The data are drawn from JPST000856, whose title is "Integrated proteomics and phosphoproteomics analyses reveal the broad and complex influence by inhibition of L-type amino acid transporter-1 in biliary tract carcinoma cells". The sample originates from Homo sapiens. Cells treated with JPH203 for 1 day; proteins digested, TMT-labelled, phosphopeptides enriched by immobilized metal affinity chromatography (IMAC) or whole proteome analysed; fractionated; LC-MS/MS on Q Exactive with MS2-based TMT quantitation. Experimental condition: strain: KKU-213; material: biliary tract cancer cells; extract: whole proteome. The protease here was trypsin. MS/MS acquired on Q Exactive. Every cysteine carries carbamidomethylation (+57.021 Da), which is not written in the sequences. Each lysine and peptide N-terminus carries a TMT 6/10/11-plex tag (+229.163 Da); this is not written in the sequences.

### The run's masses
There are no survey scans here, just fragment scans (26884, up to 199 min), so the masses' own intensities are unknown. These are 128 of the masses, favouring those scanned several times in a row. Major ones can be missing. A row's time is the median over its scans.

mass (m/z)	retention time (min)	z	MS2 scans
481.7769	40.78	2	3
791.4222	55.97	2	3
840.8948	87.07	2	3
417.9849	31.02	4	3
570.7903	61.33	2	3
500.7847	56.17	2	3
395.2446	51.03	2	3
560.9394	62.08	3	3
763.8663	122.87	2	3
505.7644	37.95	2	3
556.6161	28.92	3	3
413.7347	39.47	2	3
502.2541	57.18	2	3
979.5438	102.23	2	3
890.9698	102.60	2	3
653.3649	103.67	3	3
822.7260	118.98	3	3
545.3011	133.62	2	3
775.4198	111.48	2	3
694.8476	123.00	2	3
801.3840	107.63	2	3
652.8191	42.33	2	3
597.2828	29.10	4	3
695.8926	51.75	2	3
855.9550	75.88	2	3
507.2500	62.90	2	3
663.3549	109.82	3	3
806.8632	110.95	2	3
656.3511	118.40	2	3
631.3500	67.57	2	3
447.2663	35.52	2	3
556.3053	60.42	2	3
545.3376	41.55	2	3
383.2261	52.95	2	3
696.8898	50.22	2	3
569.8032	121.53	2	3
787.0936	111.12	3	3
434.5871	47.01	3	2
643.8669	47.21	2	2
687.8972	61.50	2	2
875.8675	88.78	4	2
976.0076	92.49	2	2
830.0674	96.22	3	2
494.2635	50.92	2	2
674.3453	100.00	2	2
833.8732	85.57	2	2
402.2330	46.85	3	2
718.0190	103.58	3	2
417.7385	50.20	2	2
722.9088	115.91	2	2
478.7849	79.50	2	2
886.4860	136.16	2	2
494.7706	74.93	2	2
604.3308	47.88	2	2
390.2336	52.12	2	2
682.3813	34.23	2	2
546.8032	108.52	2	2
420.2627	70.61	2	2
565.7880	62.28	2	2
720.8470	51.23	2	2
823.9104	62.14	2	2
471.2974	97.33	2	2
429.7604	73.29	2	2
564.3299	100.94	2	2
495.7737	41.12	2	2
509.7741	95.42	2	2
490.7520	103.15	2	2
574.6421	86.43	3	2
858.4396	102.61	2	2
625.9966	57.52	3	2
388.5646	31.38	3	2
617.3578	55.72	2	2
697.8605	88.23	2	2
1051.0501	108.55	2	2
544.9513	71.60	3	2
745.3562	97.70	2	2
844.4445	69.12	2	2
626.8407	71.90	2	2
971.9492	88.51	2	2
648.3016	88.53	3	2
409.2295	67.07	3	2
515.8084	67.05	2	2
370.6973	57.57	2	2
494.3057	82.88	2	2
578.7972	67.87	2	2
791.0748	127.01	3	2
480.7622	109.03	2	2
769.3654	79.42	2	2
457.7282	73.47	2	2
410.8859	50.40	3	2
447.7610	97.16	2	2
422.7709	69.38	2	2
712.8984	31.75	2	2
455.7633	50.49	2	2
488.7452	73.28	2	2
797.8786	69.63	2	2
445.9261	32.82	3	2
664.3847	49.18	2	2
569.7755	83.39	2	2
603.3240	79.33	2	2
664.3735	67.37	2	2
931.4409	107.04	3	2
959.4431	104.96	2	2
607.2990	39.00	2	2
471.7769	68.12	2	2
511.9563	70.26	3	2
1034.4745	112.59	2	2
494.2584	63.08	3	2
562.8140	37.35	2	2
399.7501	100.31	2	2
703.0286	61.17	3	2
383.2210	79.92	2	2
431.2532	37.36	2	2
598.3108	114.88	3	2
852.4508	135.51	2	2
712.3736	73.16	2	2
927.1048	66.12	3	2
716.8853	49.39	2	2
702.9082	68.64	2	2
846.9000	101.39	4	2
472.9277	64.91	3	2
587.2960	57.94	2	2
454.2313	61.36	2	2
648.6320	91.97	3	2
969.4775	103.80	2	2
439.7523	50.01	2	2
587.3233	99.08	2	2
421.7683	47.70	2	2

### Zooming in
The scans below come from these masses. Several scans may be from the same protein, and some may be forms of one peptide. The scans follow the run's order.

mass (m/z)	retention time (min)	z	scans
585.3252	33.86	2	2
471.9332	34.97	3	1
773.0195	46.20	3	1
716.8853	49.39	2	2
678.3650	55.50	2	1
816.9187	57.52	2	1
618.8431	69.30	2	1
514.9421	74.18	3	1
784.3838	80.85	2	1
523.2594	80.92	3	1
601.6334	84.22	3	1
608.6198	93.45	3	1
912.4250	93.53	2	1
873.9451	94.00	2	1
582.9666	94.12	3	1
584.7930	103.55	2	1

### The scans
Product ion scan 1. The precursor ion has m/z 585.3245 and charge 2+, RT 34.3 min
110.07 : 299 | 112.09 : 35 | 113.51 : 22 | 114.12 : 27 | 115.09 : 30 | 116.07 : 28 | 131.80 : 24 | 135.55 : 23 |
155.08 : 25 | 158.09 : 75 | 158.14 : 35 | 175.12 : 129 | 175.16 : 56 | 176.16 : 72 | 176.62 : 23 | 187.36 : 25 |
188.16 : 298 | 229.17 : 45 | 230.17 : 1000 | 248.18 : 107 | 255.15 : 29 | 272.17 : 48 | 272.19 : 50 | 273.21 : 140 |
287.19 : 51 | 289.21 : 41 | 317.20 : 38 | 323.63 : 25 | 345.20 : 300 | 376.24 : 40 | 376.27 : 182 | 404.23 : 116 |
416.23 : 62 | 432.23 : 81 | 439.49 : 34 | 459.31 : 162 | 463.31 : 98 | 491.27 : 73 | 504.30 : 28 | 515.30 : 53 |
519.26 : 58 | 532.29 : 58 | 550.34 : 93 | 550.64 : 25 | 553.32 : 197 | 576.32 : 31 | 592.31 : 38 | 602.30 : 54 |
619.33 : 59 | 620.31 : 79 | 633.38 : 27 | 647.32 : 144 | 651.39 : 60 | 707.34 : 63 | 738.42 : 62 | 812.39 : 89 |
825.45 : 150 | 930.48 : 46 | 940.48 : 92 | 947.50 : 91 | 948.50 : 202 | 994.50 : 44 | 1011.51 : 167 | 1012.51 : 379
Best hit: DSSTSSK (99%)
From: Oxysterol-binding protein-related protein 8 (OSBPL8, Q9BZF1)
Assignments: whole tag = 230.17 | a1 = 317.20 | b1 = 345.20 | y1 = 376.27 | a2 = 404.23 | b2 = 432.23 | y2 = 463.31 | a3 = 491.27 | b3 = 519.26 | y3 = 550.34 | precursor-H2O(2+) = 576.32 | a4 = 592.31 | b4-H2O = 602.30 | b4 = 620.31 | y4-H2O = 633.38 | y4 = 651.39 | b5 = 707.34 | y5 = 738.42 | y6 = 825.45

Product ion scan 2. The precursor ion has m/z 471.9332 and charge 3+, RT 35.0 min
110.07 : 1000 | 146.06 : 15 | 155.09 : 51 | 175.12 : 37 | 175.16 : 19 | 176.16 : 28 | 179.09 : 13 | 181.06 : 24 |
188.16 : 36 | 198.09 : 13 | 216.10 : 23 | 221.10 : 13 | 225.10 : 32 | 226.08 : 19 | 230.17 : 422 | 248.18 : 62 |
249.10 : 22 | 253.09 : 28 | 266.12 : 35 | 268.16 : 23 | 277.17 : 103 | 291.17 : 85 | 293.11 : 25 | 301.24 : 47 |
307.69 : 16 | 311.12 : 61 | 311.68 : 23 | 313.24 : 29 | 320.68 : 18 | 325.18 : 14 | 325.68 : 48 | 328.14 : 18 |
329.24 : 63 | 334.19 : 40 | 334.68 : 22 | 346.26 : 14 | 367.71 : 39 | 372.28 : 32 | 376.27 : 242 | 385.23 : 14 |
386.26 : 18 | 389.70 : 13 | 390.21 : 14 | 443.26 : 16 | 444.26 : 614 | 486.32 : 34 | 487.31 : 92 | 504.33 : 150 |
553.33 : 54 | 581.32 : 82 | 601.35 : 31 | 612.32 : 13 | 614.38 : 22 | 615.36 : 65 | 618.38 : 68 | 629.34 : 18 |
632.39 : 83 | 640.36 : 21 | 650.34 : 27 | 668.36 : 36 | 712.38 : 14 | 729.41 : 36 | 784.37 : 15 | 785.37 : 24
Best hit: VDHSQNQK (99%)
From: N-alpha-acetyltransferase 50 (NAA50, Q9GZZ1)
Assignments: immonium H = 110.07 | int(SQ-H2O) = 198.09 | int(SQ) = 216.10 | int(HS) = 225.10 | whole tag = 230.17 | int(DH) = 253.09 | b3(2+) = 291.17 | a1 = 301.24 | b4-H2O(2+) = 325.68 | b1 = 329.24 | b4(2+) = 334.68 | y1 = 376.27 | b5-H2O(2+) = 389.70 | b2 = 444.26 | y2-H2O = 486.32 | y2-NH3 = 487.31 | y2 = 504.33 | a3 = 553.33 | b3 = 581.32 | y3-NH3 = 601.35 | y3 = 618.38 | a4 = 640.36 | b4-H2O = 650.34 | b4 = 668.36 | y4-NH3 = 729.41

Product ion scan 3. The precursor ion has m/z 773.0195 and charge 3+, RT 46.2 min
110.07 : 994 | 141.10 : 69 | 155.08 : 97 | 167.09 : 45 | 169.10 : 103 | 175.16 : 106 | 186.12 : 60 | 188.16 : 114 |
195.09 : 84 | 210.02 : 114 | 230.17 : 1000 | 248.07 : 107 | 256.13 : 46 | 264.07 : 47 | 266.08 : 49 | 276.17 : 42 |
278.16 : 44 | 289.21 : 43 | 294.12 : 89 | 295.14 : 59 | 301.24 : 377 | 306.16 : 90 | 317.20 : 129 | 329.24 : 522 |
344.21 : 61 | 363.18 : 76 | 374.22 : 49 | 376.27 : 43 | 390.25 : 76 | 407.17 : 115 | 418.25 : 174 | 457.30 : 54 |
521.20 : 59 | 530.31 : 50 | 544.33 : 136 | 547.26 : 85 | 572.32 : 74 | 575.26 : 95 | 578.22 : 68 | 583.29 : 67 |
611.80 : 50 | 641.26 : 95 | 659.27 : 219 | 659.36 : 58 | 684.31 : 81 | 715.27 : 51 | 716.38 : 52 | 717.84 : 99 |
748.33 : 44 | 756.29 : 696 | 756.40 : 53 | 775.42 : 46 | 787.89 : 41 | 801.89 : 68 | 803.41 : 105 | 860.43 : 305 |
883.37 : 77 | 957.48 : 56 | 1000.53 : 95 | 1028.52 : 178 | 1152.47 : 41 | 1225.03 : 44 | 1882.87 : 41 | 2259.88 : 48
Best hit: STPGSGSGPAHGPDPAHGPASCS (99%)
From: Transcription factor MafF (MAFF, Q9ULX9)
Assignments: immonium H = 110.07 | whole tag = 230.17 | y2-H2O = 248.07 | int(TPG) = 256.13 | y2 = 266.08 | a1 = 289.21 | int(PAH) = 306.16 | b1 = 317.20 | int(GPAH) = 363.18 | a2 = 390.25 | int(HGPD) = 407.17 | b2 = 418.25 | y5 = 521.20 | a4 = 544.33 | b4 = 572.32 | int(PAHGPD) = 575.26 | y6 = 578.22 | b11(2+) = 583.29 | b12(2+) = 611.80 | b5 = 659.36 | y7 = 715.27 | b6 = 716.38 | b14(2+) = 717.84 | a7 = 775.42 | b16(2+) = 801.89 | b7 = 803.41 | b8 = 860.43 | y9 = 883.37 | b9 = 957.48 | a10 = 1000.53 | b10 = 1028.52 | y12 = 1152.47

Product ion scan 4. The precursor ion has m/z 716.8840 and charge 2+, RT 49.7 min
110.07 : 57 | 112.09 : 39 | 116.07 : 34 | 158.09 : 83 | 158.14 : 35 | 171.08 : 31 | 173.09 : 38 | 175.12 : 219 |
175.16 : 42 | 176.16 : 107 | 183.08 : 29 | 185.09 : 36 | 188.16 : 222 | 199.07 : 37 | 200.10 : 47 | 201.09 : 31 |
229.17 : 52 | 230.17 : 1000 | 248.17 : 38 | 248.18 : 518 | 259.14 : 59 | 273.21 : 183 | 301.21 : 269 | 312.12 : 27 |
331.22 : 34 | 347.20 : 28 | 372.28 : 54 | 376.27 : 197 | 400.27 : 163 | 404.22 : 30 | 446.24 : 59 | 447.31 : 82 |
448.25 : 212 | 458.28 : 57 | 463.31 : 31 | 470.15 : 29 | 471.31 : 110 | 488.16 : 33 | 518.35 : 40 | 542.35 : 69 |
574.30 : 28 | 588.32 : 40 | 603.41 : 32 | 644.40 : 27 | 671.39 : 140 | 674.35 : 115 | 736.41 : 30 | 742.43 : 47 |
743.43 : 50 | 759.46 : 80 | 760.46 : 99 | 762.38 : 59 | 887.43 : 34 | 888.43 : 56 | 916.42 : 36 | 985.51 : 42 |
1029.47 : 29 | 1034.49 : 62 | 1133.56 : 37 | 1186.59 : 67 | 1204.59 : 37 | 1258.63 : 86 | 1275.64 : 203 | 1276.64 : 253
Best hit: AVAAEAQDTATR (99%)
From: Laminin subunit alpha-5 (LAMA5, O15230)
Assignments: immonium R-NH3 = 112.09 | y1-NH3 = 158.09 | y1 = 175.12 | whole tag = 230.17 | y2-NH3 = 259.14 | a1 = 273.21 | b1 = 301.21 | y3 = 347.20 | a2 = 372.28 | b2 = 400.27 | y4 = 448.25 | b3 = 471.31 | b4 = 542.35 | b5 = 671.39 | b6 = 742.43 | y7 = 762.38 | b8 = 985.51

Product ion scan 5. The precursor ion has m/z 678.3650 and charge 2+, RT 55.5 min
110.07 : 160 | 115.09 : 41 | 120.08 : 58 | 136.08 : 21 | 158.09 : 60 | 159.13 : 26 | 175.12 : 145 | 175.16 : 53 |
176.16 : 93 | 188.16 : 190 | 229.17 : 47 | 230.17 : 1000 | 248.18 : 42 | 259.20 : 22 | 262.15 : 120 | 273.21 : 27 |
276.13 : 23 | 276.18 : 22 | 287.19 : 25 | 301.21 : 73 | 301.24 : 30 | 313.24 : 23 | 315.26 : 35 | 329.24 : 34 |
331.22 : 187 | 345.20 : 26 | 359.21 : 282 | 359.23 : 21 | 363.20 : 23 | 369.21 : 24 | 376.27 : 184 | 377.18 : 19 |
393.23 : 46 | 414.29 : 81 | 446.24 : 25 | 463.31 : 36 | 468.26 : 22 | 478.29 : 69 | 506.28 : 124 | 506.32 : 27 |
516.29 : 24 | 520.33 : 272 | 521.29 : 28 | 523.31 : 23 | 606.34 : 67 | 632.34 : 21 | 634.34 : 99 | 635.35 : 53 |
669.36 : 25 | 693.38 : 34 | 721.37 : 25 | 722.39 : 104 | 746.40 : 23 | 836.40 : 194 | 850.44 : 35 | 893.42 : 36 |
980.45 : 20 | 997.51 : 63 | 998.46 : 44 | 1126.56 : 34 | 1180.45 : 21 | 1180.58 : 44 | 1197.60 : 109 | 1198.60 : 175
Best hit: EFQSDGSK (99%)
From: THO complex subunit 2 (THOC2, Q8NI27)
Assignments: immonium F = 120.08 | whole tag = 230.17 | a1 = 331.22 | b1 = 359.21 | y1 = 376.27 | y2 = 463.31 | a2 = 478.29 | b2 = 506.28 | y3 = 520.33 | a3 = 606.34 | b3 = 634.34 | y4 = 635.35 | precursor-H2O(2+) = 669.36 | a4 = 693.38 | b4 = 721.37 | y5 = 722.39 | b5 = 836.40 | y6 = 850.44 | b6 = 893.42 | b7 = 980.45 | y7 = 997.51

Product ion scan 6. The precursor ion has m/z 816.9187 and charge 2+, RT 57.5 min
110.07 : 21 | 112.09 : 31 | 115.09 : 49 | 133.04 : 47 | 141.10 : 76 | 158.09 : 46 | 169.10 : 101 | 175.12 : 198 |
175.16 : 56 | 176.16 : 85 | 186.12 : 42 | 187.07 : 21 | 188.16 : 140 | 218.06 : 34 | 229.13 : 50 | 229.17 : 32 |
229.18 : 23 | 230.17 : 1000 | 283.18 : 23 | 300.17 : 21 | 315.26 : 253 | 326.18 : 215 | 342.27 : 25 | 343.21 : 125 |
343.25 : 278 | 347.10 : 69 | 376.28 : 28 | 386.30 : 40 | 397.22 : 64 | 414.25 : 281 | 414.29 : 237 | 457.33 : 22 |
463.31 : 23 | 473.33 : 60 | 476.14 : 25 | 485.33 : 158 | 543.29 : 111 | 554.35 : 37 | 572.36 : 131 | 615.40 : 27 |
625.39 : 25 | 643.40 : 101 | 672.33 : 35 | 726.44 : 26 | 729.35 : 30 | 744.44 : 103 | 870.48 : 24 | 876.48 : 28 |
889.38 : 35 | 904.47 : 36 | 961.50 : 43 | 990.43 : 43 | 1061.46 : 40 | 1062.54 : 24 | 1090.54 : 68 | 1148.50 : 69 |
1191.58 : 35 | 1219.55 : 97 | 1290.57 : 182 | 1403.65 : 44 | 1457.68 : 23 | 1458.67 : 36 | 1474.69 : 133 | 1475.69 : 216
Best hit: IAASATCGEEAPAR (90%)
From: Laminin subunit alpha-5 (LAMA5, O15230)
Assignments: immonium R-NH3 = 112.09 | immonium C(cam) = 133.04 | int(AP-CO) = 141.10 | y1-NH3 = 158.09 | int(AP) = 169.10 | y1 = 175.12 | int(GE) = 187.07 | int(CG) = 218.06 | y2-NH3 = 229.13 | whole tag = 230.17 | a1 = 315.26 | y3-NH3 = 326.18 | y3 = 343.21 | b1 = 343.25 | int(CGE) = 347.10 | a2 = 386.30 | y4-NH3 = 397.22 | y4 = 414.25 | b2 = 414.29 | a3 = 457.33 | int(CGEE) = 476.14 | b3 = 485.33 | y5 = 543.29 | b4-H2O = 554.35 | b4 = 572.36 | a5 = 615.40 | b5-H2O = 625.39 | b5 = 643.40 | y6 = 672.33 | b6-H2O = 726.44 | y7 = 729.35 | b6 = 744.44 | a7 = 876.48 | y8 = 889.38 | b7 = 904.47 | b8 = 961.50 | y9 = 990.43 | y10 = 1061.46 | a9 = 1062.54 | b9 = 1090.54 | y11 = 1148.50 | y13 = 1290.57

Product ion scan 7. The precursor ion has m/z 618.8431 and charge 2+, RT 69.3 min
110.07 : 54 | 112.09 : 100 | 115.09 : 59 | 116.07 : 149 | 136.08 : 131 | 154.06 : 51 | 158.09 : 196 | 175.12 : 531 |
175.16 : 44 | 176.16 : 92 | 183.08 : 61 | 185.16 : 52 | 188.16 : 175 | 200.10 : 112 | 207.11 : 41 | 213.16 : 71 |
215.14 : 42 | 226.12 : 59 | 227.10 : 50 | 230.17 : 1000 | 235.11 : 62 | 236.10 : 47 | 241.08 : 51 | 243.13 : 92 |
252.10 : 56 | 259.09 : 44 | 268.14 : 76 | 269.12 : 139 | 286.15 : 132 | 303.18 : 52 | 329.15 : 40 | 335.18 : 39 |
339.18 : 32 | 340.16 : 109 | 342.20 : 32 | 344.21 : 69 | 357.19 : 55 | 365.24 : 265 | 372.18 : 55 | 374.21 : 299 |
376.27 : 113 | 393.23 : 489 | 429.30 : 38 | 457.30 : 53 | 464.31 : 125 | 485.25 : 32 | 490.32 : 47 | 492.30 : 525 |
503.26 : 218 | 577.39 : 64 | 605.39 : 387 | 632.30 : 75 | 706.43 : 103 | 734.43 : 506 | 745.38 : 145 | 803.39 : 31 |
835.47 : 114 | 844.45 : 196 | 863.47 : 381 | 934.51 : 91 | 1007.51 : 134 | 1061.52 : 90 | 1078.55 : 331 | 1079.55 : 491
Best hit: YVLEEAQR (99%)
From: Oxysterol-binding protein-related protein 8 (OSBPL8, Q9BZF1)
Assignments: immonium R-NH3 = 112.09 | immonium Y = 136.08 | y1-NH3 = 158.09 | y1 = 175.12 | int(VL-CO) = 185.16 | int(AQ) = 200.10 | int(VL) = 213.16 | int(LE-CO) = 215.14 | whole tag = 230.17 | int(EE-H2O) = 241.08 | int(LE) = 243.13 | int(EE) = 259.09 | y2-NH3 = 286.15 | y2 = 303.18 | int(EAQ) = 329.15 | int(VLE) = 342.20 | y3-NH3 = 357.19 | a1 = 365.24 | int(LEE) = 372.18 | y3 = 374.21 | b1 = 393.23 | a2 = 464.31 | y4-H2O = 485.25 | b2 = 492.30 | y4 = 503.26 | a3 = 577.39 | b3 = 605.39 | y5 = 632.30 | a4 = 706.43 | b4 = 734.43 | y6 = 745.38 | a5 = 835.47 | y7 = 844.45 | b5 = 863.47 | b6 = 934.51

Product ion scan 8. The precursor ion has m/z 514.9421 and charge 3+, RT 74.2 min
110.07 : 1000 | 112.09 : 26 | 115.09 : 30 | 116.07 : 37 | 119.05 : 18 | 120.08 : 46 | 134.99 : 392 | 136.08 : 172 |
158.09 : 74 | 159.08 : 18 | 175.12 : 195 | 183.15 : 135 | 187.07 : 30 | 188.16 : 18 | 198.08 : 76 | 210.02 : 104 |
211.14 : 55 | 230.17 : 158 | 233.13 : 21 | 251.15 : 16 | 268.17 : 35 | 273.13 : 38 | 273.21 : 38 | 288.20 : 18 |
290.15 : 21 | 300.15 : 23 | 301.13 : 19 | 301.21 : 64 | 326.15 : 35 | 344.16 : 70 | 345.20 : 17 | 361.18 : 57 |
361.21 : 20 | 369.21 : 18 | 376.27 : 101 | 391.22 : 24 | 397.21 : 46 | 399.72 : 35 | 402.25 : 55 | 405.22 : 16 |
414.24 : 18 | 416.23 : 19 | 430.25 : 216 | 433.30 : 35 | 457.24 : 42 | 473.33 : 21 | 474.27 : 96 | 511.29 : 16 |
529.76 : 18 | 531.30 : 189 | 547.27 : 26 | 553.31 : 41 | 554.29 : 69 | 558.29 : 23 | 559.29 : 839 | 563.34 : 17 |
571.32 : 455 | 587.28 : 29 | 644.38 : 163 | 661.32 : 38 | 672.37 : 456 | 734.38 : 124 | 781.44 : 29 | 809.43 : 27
Best hit: AEELHYPLGER (99%)
From: Reticulocalbin-2 (RCN2, Q14257)
Assignments: immonium H = 110.07 | immonium R-NH3 = 112.09 | immonium Y = 136.08 | y1-NH3 = 158.09 | int(GE-CO) = 159.08 | y1 = 175.12 | int(PL-CO) = 183.15 | int(GE) = 187.07 | int(PL) = 211.14 | whole tag = 230.17 | int(LH) = 251.15 | int(PLG) = 268.17 | int(HY-CO) = 273.13 | a1 = 273.21 | int(LGE) = 300.15 | int(HY) = 301.13 | b1 = 301.21 | y3-NH3 = 344.16 | y3 = 361.18 | int(PLGE) = 397.21 | a2 = 402.25 | b5(2+) = 405.22 | b2 = 430.25 | y4-NH3 = 457.24 | y4 = 474.27 | a3 = 531.30 | y5-H2O = 553.31 | y5-NH3 = 554.29 | b3 = 559.29 | y5 = 571.32 | a4 = 644.38 | b4 = 672.37 | y6 = 734.38 | a5 = 781.44 | b5 = 809.43

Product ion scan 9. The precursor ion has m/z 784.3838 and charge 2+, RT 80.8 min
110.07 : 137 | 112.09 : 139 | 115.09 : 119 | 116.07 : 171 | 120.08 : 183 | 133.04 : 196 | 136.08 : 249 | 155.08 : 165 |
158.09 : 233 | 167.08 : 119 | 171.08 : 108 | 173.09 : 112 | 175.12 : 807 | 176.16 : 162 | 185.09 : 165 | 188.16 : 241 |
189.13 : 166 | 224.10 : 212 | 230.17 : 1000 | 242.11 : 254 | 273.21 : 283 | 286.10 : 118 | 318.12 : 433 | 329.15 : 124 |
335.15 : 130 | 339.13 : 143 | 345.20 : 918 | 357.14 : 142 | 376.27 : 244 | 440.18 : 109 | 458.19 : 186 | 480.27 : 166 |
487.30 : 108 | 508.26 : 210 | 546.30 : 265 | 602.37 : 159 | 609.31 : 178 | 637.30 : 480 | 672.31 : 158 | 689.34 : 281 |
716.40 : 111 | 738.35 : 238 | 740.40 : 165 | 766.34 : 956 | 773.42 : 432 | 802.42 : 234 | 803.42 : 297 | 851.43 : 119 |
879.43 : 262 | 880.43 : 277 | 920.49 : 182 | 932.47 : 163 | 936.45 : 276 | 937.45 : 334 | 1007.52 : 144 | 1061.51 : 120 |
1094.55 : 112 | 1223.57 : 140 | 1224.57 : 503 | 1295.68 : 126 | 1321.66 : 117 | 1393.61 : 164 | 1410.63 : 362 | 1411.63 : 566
Best hit: DYEEIGPSICR (99%)
From: Actin-related protein 3 (ACTR3, P61158)
Assignments: immonium R-NH3 = 112.09 | immonium C(cam) = 133.04 | immonium Y = 136.08 | y1-NH3 = 158.09 | y1 = 175.12 | int(GPS-H2O) = 224.10 | whole tag = 230.17 | int(GPS) = 242.11 | y2-NH3 = 318.12 | y2 = 335.15 | b1 = 345.20 | a2 = 480.27 | b2 = 508.26 | a3 = 609.31 | b3 = 637.30 | y6-NH3 = 672.31 | y6 = 689.34 | a4 = 738.35 | b4 = 766.34 | y7 = 802.42 | a5 = 851.43 | b5 = 879.43 | b5 13C = 880.43 | b6 = 936.45 | y10 = 1223.57

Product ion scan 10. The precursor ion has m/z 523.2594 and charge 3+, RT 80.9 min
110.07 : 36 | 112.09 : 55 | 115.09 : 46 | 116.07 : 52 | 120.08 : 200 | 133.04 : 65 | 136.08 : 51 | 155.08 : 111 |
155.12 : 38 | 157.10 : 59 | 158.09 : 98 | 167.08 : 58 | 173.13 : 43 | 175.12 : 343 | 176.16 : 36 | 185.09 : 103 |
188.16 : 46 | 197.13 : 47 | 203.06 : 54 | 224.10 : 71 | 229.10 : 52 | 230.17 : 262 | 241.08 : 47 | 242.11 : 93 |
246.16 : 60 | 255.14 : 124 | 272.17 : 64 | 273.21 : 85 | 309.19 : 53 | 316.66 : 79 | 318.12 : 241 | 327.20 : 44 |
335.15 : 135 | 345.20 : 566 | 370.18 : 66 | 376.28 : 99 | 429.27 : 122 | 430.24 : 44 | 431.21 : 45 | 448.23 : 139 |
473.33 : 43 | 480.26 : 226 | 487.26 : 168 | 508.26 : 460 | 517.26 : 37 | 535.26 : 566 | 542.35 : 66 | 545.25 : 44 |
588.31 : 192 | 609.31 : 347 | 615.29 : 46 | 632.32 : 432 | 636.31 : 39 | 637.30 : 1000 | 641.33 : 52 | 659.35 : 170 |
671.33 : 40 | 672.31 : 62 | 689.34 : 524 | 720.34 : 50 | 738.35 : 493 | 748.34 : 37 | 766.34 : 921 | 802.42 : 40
Same neutral mass as scan 9, in a different charge state and at about the same time. The peaks in common include that scan's b1, b2, b3, b4, y1, y2, y6 and y7.
Best hit: DYEEIGPSICR (99%)
From: Actin-related protein 3 (ACTR3, P61158)
Assignments: immonium R-NH3 = 112.09 | immonium C(cam) = 133.04 | immonium Y = 136.08 | int(GP) = 155.08 | int(PS-CO) = 157.10 | y1-NH3 = 158.09 | int(PS-H2O) = 167.08 | y1 = 175.12 | int(PS) = 185.09 | int(GPS-H2O) = 224.10 | whole tag = 230.17 | int(GPS) = 242.11 | y5(2+) = 316.66 | y2-NH3 = 318.12 | y2 = 335.15 | b1 = 345.20 | y3-NH3 = 431.21 | y3 = 448.23 | a2 = 480.26 | b2 = 508.26 | precursor-H2O(3+) = 517.26 | y4 = 535.26 | a3 = 609.31 | y5-NH3 = 615.29 | y5 = 632.32 | b3 = 637.30 | y6-H2O = 671.33 | y6-NH3 = 672.31 | y6 = 689.34 | a4 = 738.35 | b4-H2O = 748.34 | b4 = 766.34 | y7 = 802.42

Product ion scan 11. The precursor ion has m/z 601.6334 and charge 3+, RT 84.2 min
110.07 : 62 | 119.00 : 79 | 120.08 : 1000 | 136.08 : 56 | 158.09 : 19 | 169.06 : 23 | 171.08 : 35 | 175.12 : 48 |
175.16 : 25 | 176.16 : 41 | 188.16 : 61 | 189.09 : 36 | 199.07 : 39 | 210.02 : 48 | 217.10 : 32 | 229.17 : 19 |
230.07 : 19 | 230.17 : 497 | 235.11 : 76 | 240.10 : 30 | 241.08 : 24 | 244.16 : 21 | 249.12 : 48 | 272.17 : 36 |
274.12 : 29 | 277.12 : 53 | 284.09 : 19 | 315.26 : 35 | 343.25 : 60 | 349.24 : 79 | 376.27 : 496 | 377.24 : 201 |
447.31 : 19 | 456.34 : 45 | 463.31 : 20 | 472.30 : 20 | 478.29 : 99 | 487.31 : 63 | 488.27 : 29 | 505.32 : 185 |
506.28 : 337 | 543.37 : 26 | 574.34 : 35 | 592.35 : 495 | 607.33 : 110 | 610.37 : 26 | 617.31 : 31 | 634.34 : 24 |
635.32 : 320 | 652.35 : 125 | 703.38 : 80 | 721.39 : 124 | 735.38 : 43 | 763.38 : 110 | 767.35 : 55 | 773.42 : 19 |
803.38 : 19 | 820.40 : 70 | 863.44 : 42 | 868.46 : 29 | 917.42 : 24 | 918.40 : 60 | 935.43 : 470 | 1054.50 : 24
Best hit: FEEQGDFESEK (99%)
From: Oxysterol-binding protein-related protein 8 (OSBPL8, Q9BZF1)
Assignments: immonium F = 120.08 | whole tag = 230.17 | y2-H2O(2+) = 244.16 | int(FE-CO) = 249.12 | int(FE) = 277.12 | a1 = 349.24 | y1 = 376.27 | b1 = 377.24 | a2 = 478.29 | y2-H2O = 487.31 | b2-H2O = 488.27 | y2 = 505.32 | b2 = 506.28 | y3-H2O = 574.34 | y3 = 592.35 | a3 = 607.33 | b3-H2O = 617.31 | b3 = 635.32 | y4-H2O = 703.38 | y4 = 721.39 | a4 = 735.38 | b4 = 763.38 | b5-NH3 = 803.38 | b5 = 820.40 | y5 = 868.46 | b6-H2O = 917.42 | b6-NH3 = 918.40 | b6 = 935.43

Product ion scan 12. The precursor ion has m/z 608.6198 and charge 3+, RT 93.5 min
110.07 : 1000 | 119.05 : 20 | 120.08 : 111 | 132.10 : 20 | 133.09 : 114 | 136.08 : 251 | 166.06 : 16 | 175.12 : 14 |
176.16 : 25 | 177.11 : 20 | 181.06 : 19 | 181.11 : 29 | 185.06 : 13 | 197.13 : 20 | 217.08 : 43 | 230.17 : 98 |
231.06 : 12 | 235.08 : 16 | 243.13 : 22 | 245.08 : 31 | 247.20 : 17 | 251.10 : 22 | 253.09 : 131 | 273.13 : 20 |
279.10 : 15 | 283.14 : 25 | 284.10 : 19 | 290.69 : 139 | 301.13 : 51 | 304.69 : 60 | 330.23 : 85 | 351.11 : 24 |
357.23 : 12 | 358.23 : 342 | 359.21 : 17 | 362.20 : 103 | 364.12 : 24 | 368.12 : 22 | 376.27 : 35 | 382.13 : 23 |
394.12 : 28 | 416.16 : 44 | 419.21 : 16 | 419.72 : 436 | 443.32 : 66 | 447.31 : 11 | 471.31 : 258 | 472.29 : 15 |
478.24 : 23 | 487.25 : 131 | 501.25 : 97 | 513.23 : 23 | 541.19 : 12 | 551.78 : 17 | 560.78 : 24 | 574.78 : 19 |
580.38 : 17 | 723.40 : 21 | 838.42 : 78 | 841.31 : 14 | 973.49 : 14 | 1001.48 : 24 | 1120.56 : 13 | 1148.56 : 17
Best hit: QLHDDYFYHDEL (99%)
From: Reticulocalbin-2 (RCN2, Q14257)
Assignments: immonium H = 110.07 | immonium F = 120.08 | y1 = 132.10 | immonium Y = 136.08 | int(DE-CO) = 217.08 | whole tag = 230.17 | int(DD) = 231.06 | y2-H2O = 243.13 | int(DE) = 245.08 | int(DY-CO) = 251.10 | int(HD) = 253.09 | int(YH-CO) = 273.13 | int(DY) = 279.10 | int(YH) = 301.13 | b3(2+) = 304.69 | a1 = 330.23 | b1 = 358.23 | b4(2+) = 362.20 | int(HDE-H2O) = 364.12 | int(HDD) = 368.12 | int(HDE) = 382.13 | int(DDY) = 394.12 | int(YHD) = 416.16 | b5(2+) = 419.72 | a2 = 443.32 | b2 = 471.31 | b6(2+) = 501.25 | y4 = 513.23 | int(DDYF) = 541.19 | b7(2+) = 574.78 | a3 = 580.38 | b4 = 723.40 | b5 = 838.42 | a6 = 973.49 | b6 = 1001.48 | a7 = 1120.56 | b7 = 1148.56

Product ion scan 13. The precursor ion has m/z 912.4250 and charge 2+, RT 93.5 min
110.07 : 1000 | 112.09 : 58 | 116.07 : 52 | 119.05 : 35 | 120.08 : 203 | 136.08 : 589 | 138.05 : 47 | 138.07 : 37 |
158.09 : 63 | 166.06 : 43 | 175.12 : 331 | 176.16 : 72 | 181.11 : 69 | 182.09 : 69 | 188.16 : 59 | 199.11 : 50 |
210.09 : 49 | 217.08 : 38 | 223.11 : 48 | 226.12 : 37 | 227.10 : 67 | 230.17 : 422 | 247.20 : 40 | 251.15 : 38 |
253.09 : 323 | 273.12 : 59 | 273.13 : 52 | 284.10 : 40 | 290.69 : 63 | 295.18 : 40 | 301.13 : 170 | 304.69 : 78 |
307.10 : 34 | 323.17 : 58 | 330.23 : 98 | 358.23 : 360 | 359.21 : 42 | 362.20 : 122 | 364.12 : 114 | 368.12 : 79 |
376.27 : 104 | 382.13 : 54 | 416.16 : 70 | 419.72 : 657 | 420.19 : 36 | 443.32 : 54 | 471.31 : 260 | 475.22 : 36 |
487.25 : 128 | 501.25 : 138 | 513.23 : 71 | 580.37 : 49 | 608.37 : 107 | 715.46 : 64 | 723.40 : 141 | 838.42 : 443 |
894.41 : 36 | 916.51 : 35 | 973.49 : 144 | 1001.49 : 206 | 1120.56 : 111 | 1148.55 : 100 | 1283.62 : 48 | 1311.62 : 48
Same neutral mass as scan 12, in a different charge state and at about the same time. The peaks in common include that scan's b1, b2, b4, b5, b6, b6(2+), b7 and y4.
Best hit: QLHDDYFYHDEL (99%)
From: Reticulocalbin-2 (RCN2, Q14257)
Assignments: immonium H = 110.07 | immonium F = 120.08 | immonium Y = 136.08 | whole tag = 230.17 | int(LH) = 251.15 | int(HD) = 253.09 | int(YH-CO) = 273.13 | int(YH) = 301.13 | a1 = 330.23 | b1 = 358.23 | int(HDE-H2O) = 364.12 | int(HDD) = 368.12 | int(HDE) = 382.13 | int(YHD) = 416.16 | a2 = 443.32 | b2 = 471.31 | b6(2+) = 501.25 | y4 = 513.23 | a3 = 580.37 | b3 = 608.37 | b4 = 723.40 | b5 = 838.42 | a6 = 973.49 | b6 = 1001.49 | a7 = 1120.56 | b7 = 1148.55 | a8 = 1283.62 | b8 = 1311.62

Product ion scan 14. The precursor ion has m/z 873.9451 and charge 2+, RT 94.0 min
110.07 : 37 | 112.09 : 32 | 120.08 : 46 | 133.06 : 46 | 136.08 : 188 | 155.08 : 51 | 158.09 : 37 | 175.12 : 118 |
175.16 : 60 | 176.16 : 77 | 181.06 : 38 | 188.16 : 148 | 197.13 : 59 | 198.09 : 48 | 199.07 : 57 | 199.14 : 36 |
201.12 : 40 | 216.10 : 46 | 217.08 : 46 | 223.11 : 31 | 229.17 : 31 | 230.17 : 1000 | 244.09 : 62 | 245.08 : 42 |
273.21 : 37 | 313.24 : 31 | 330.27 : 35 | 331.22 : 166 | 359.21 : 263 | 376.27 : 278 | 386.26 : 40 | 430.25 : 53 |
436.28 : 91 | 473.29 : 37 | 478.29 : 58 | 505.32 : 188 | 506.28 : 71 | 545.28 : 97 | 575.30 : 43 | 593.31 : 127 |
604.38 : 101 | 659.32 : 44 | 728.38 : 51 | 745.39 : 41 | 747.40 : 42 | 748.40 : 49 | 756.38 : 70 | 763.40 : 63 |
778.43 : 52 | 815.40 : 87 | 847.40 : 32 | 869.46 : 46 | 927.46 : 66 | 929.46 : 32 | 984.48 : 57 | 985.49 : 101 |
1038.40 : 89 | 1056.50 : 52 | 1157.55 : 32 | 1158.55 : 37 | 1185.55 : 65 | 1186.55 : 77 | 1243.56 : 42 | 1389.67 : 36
Best hit: EFSYLDEEEK (99%)
From: DnaJ homolog subfamily C member 2 (DNAJC2, Q99543)
Assignments: immonium F = 120.08 | immonium Y = 136.08 | whole tag = 230.17 | a1 = 331.22 | b1 = 359.21 | y1 = 376.27 | a2 = 478.29 | y2 = 505.32 | b2 = 506.28 | b3-H2O = 575.30 | b3 = 593.31 | a4 = 728.38 | y4-H2O = 745.39 | b4 = 756.38 | y4 = 763.40 | b5 = 869.46 | b6 = 984.48

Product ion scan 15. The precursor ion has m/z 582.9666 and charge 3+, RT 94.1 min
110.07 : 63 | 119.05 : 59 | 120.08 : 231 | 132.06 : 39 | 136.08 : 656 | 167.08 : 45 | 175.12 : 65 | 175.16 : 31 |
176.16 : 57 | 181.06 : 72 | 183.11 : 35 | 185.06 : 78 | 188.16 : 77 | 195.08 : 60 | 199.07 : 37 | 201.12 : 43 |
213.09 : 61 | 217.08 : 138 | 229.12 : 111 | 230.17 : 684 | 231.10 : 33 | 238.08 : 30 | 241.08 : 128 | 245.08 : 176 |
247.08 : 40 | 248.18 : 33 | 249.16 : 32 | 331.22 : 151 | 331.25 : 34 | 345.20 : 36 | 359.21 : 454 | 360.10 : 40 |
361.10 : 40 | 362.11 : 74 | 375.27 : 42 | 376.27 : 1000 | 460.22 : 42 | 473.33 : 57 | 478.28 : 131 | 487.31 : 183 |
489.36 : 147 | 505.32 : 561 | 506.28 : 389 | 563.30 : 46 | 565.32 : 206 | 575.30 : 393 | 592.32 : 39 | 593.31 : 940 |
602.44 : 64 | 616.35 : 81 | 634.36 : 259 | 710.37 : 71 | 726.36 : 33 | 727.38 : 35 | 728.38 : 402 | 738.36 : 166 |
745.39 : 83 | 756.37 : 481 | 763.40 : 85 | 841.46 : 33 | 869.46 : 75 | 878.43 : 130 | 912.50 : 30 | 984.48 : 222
Same neutral mass as scan 14, at another charge and at about the same time. Shared peaks include scan 14's b2, b3, b4, b5, b6, y1, y2 and y4.
Best hit: EFSYLDEEEK (99%)
From: DnaJ homolog subfamily C member 2 (DNAJC2, Q99543)
Assignments: immonium F = 120.08 | immonium Y = 136.08 | int(LD-CO) = 201.12 | int(DE-CO) = 217.08 | int(LD) = 229.12 | whole tag = 230.17 | int(DE) = 245.08 | a1 = 331.22 | b1 = 359.21 | y1 = 376.27 | a2 = 478.28 | y2-H2O = 487.31 | y2 = 505.32 | b2 = 506.28 | a3 = 565.32 | b3-H2O = 575.30 | b3 = 593.31 | y3-H2O = 616.35 | y3 = 634.36 | a4 = 728.38 | b4-H2O = 738.36 | y4-H2O = 745.39 | b4 = 756.37 | y4 = 763.40 | a5 = 841.46 | b5 = 869.46 | y5 = 878.43 | b6 = 984.48

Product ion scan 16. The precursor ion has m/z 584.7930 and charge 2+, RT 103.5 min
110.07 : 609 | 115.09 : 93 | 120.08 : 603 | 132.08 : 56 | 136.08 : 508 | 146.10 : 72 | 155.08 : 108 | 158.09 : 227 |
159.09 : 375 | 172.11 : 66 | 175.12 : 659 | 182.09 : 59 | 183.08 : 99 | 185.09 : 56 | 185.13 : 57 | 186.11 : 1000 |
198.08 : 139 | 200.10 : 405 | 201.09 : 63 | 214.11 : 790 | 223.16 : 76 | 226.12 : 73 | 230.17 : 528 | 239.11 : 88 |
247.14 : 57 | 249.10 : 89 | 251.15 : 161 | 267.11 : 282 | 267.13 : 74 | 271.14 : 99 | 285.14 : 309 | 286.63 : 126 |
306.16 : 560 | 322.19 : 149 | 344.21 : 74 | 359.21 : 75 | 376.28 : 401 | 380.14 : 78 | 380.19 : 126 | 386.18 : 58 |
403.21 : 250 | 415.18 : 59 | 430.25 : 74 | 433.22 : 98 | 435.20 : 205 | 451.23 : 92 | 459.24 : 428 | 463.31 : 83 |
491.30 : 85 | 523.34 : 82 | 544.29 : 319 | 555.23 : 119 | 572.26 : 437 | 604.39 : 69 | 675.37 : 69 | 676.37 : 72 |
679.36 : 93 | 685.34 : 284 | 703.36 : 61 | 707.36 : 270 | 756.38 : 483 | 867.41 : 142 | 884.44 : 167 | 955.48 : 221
Best hit: no confident match

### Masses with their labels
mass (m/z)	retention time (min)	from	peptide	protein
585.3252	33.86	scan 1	DSSTSSK	OSBPL8
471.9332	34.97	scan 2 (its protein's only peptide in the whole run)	VDHSQNQK	NAA50 (rests on one peptide)
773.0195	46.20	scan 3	STPGSGSGPAHGPDPAHGPASCS	MAFF
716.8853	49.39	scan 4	AVAAEAQDTATR	LAMA5
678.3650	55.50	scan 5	EFQSDGSK	THOC2
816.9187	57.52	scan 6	IAASATCGEEAPAR	LAMA5
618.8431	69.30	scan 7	YVLEEAQR	OSBPL8
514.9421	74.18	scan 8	AEELHYPLGER	RCN2
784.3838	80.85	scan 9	DYEEIGPSICR	ACTR3
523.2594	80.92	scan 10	DYEEIGPSICR	ACTR3
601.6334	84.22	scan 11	FEEQGDFESEK	OSBPL8
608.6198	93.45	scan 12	QLHDDYFYHDEL	RCN2
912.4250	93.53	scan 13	QLHDDYFYHDEL	RCN2
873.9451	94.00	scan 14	EFSYLDEEEK	DNAJC2
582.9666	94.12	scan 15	EFSYLDEEEK	DNAJC2
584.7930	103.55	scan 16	not assigned	-

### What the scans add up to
- Scans 1, 7 and 11: 3 peptides of Oxysterol-binding protein-related protein 8 (OSBPL8, Q9BZF1). These scans cover residues 108-114, 675-685 and 707-714 of its 889 residues.
- Scans 4 and 6: 2 peptides of Laminin subunit alpha-5 (LAMA5, O15230). These scans cover residues 58-71 and 2634-2645 of its 3695 residues.
- Scans 8, 12 and 13: 2 peptides of Reticulocalbin-2 (RCN2, Q14257). These scans cover residues 25-35 and 306-317 of its 317 residues.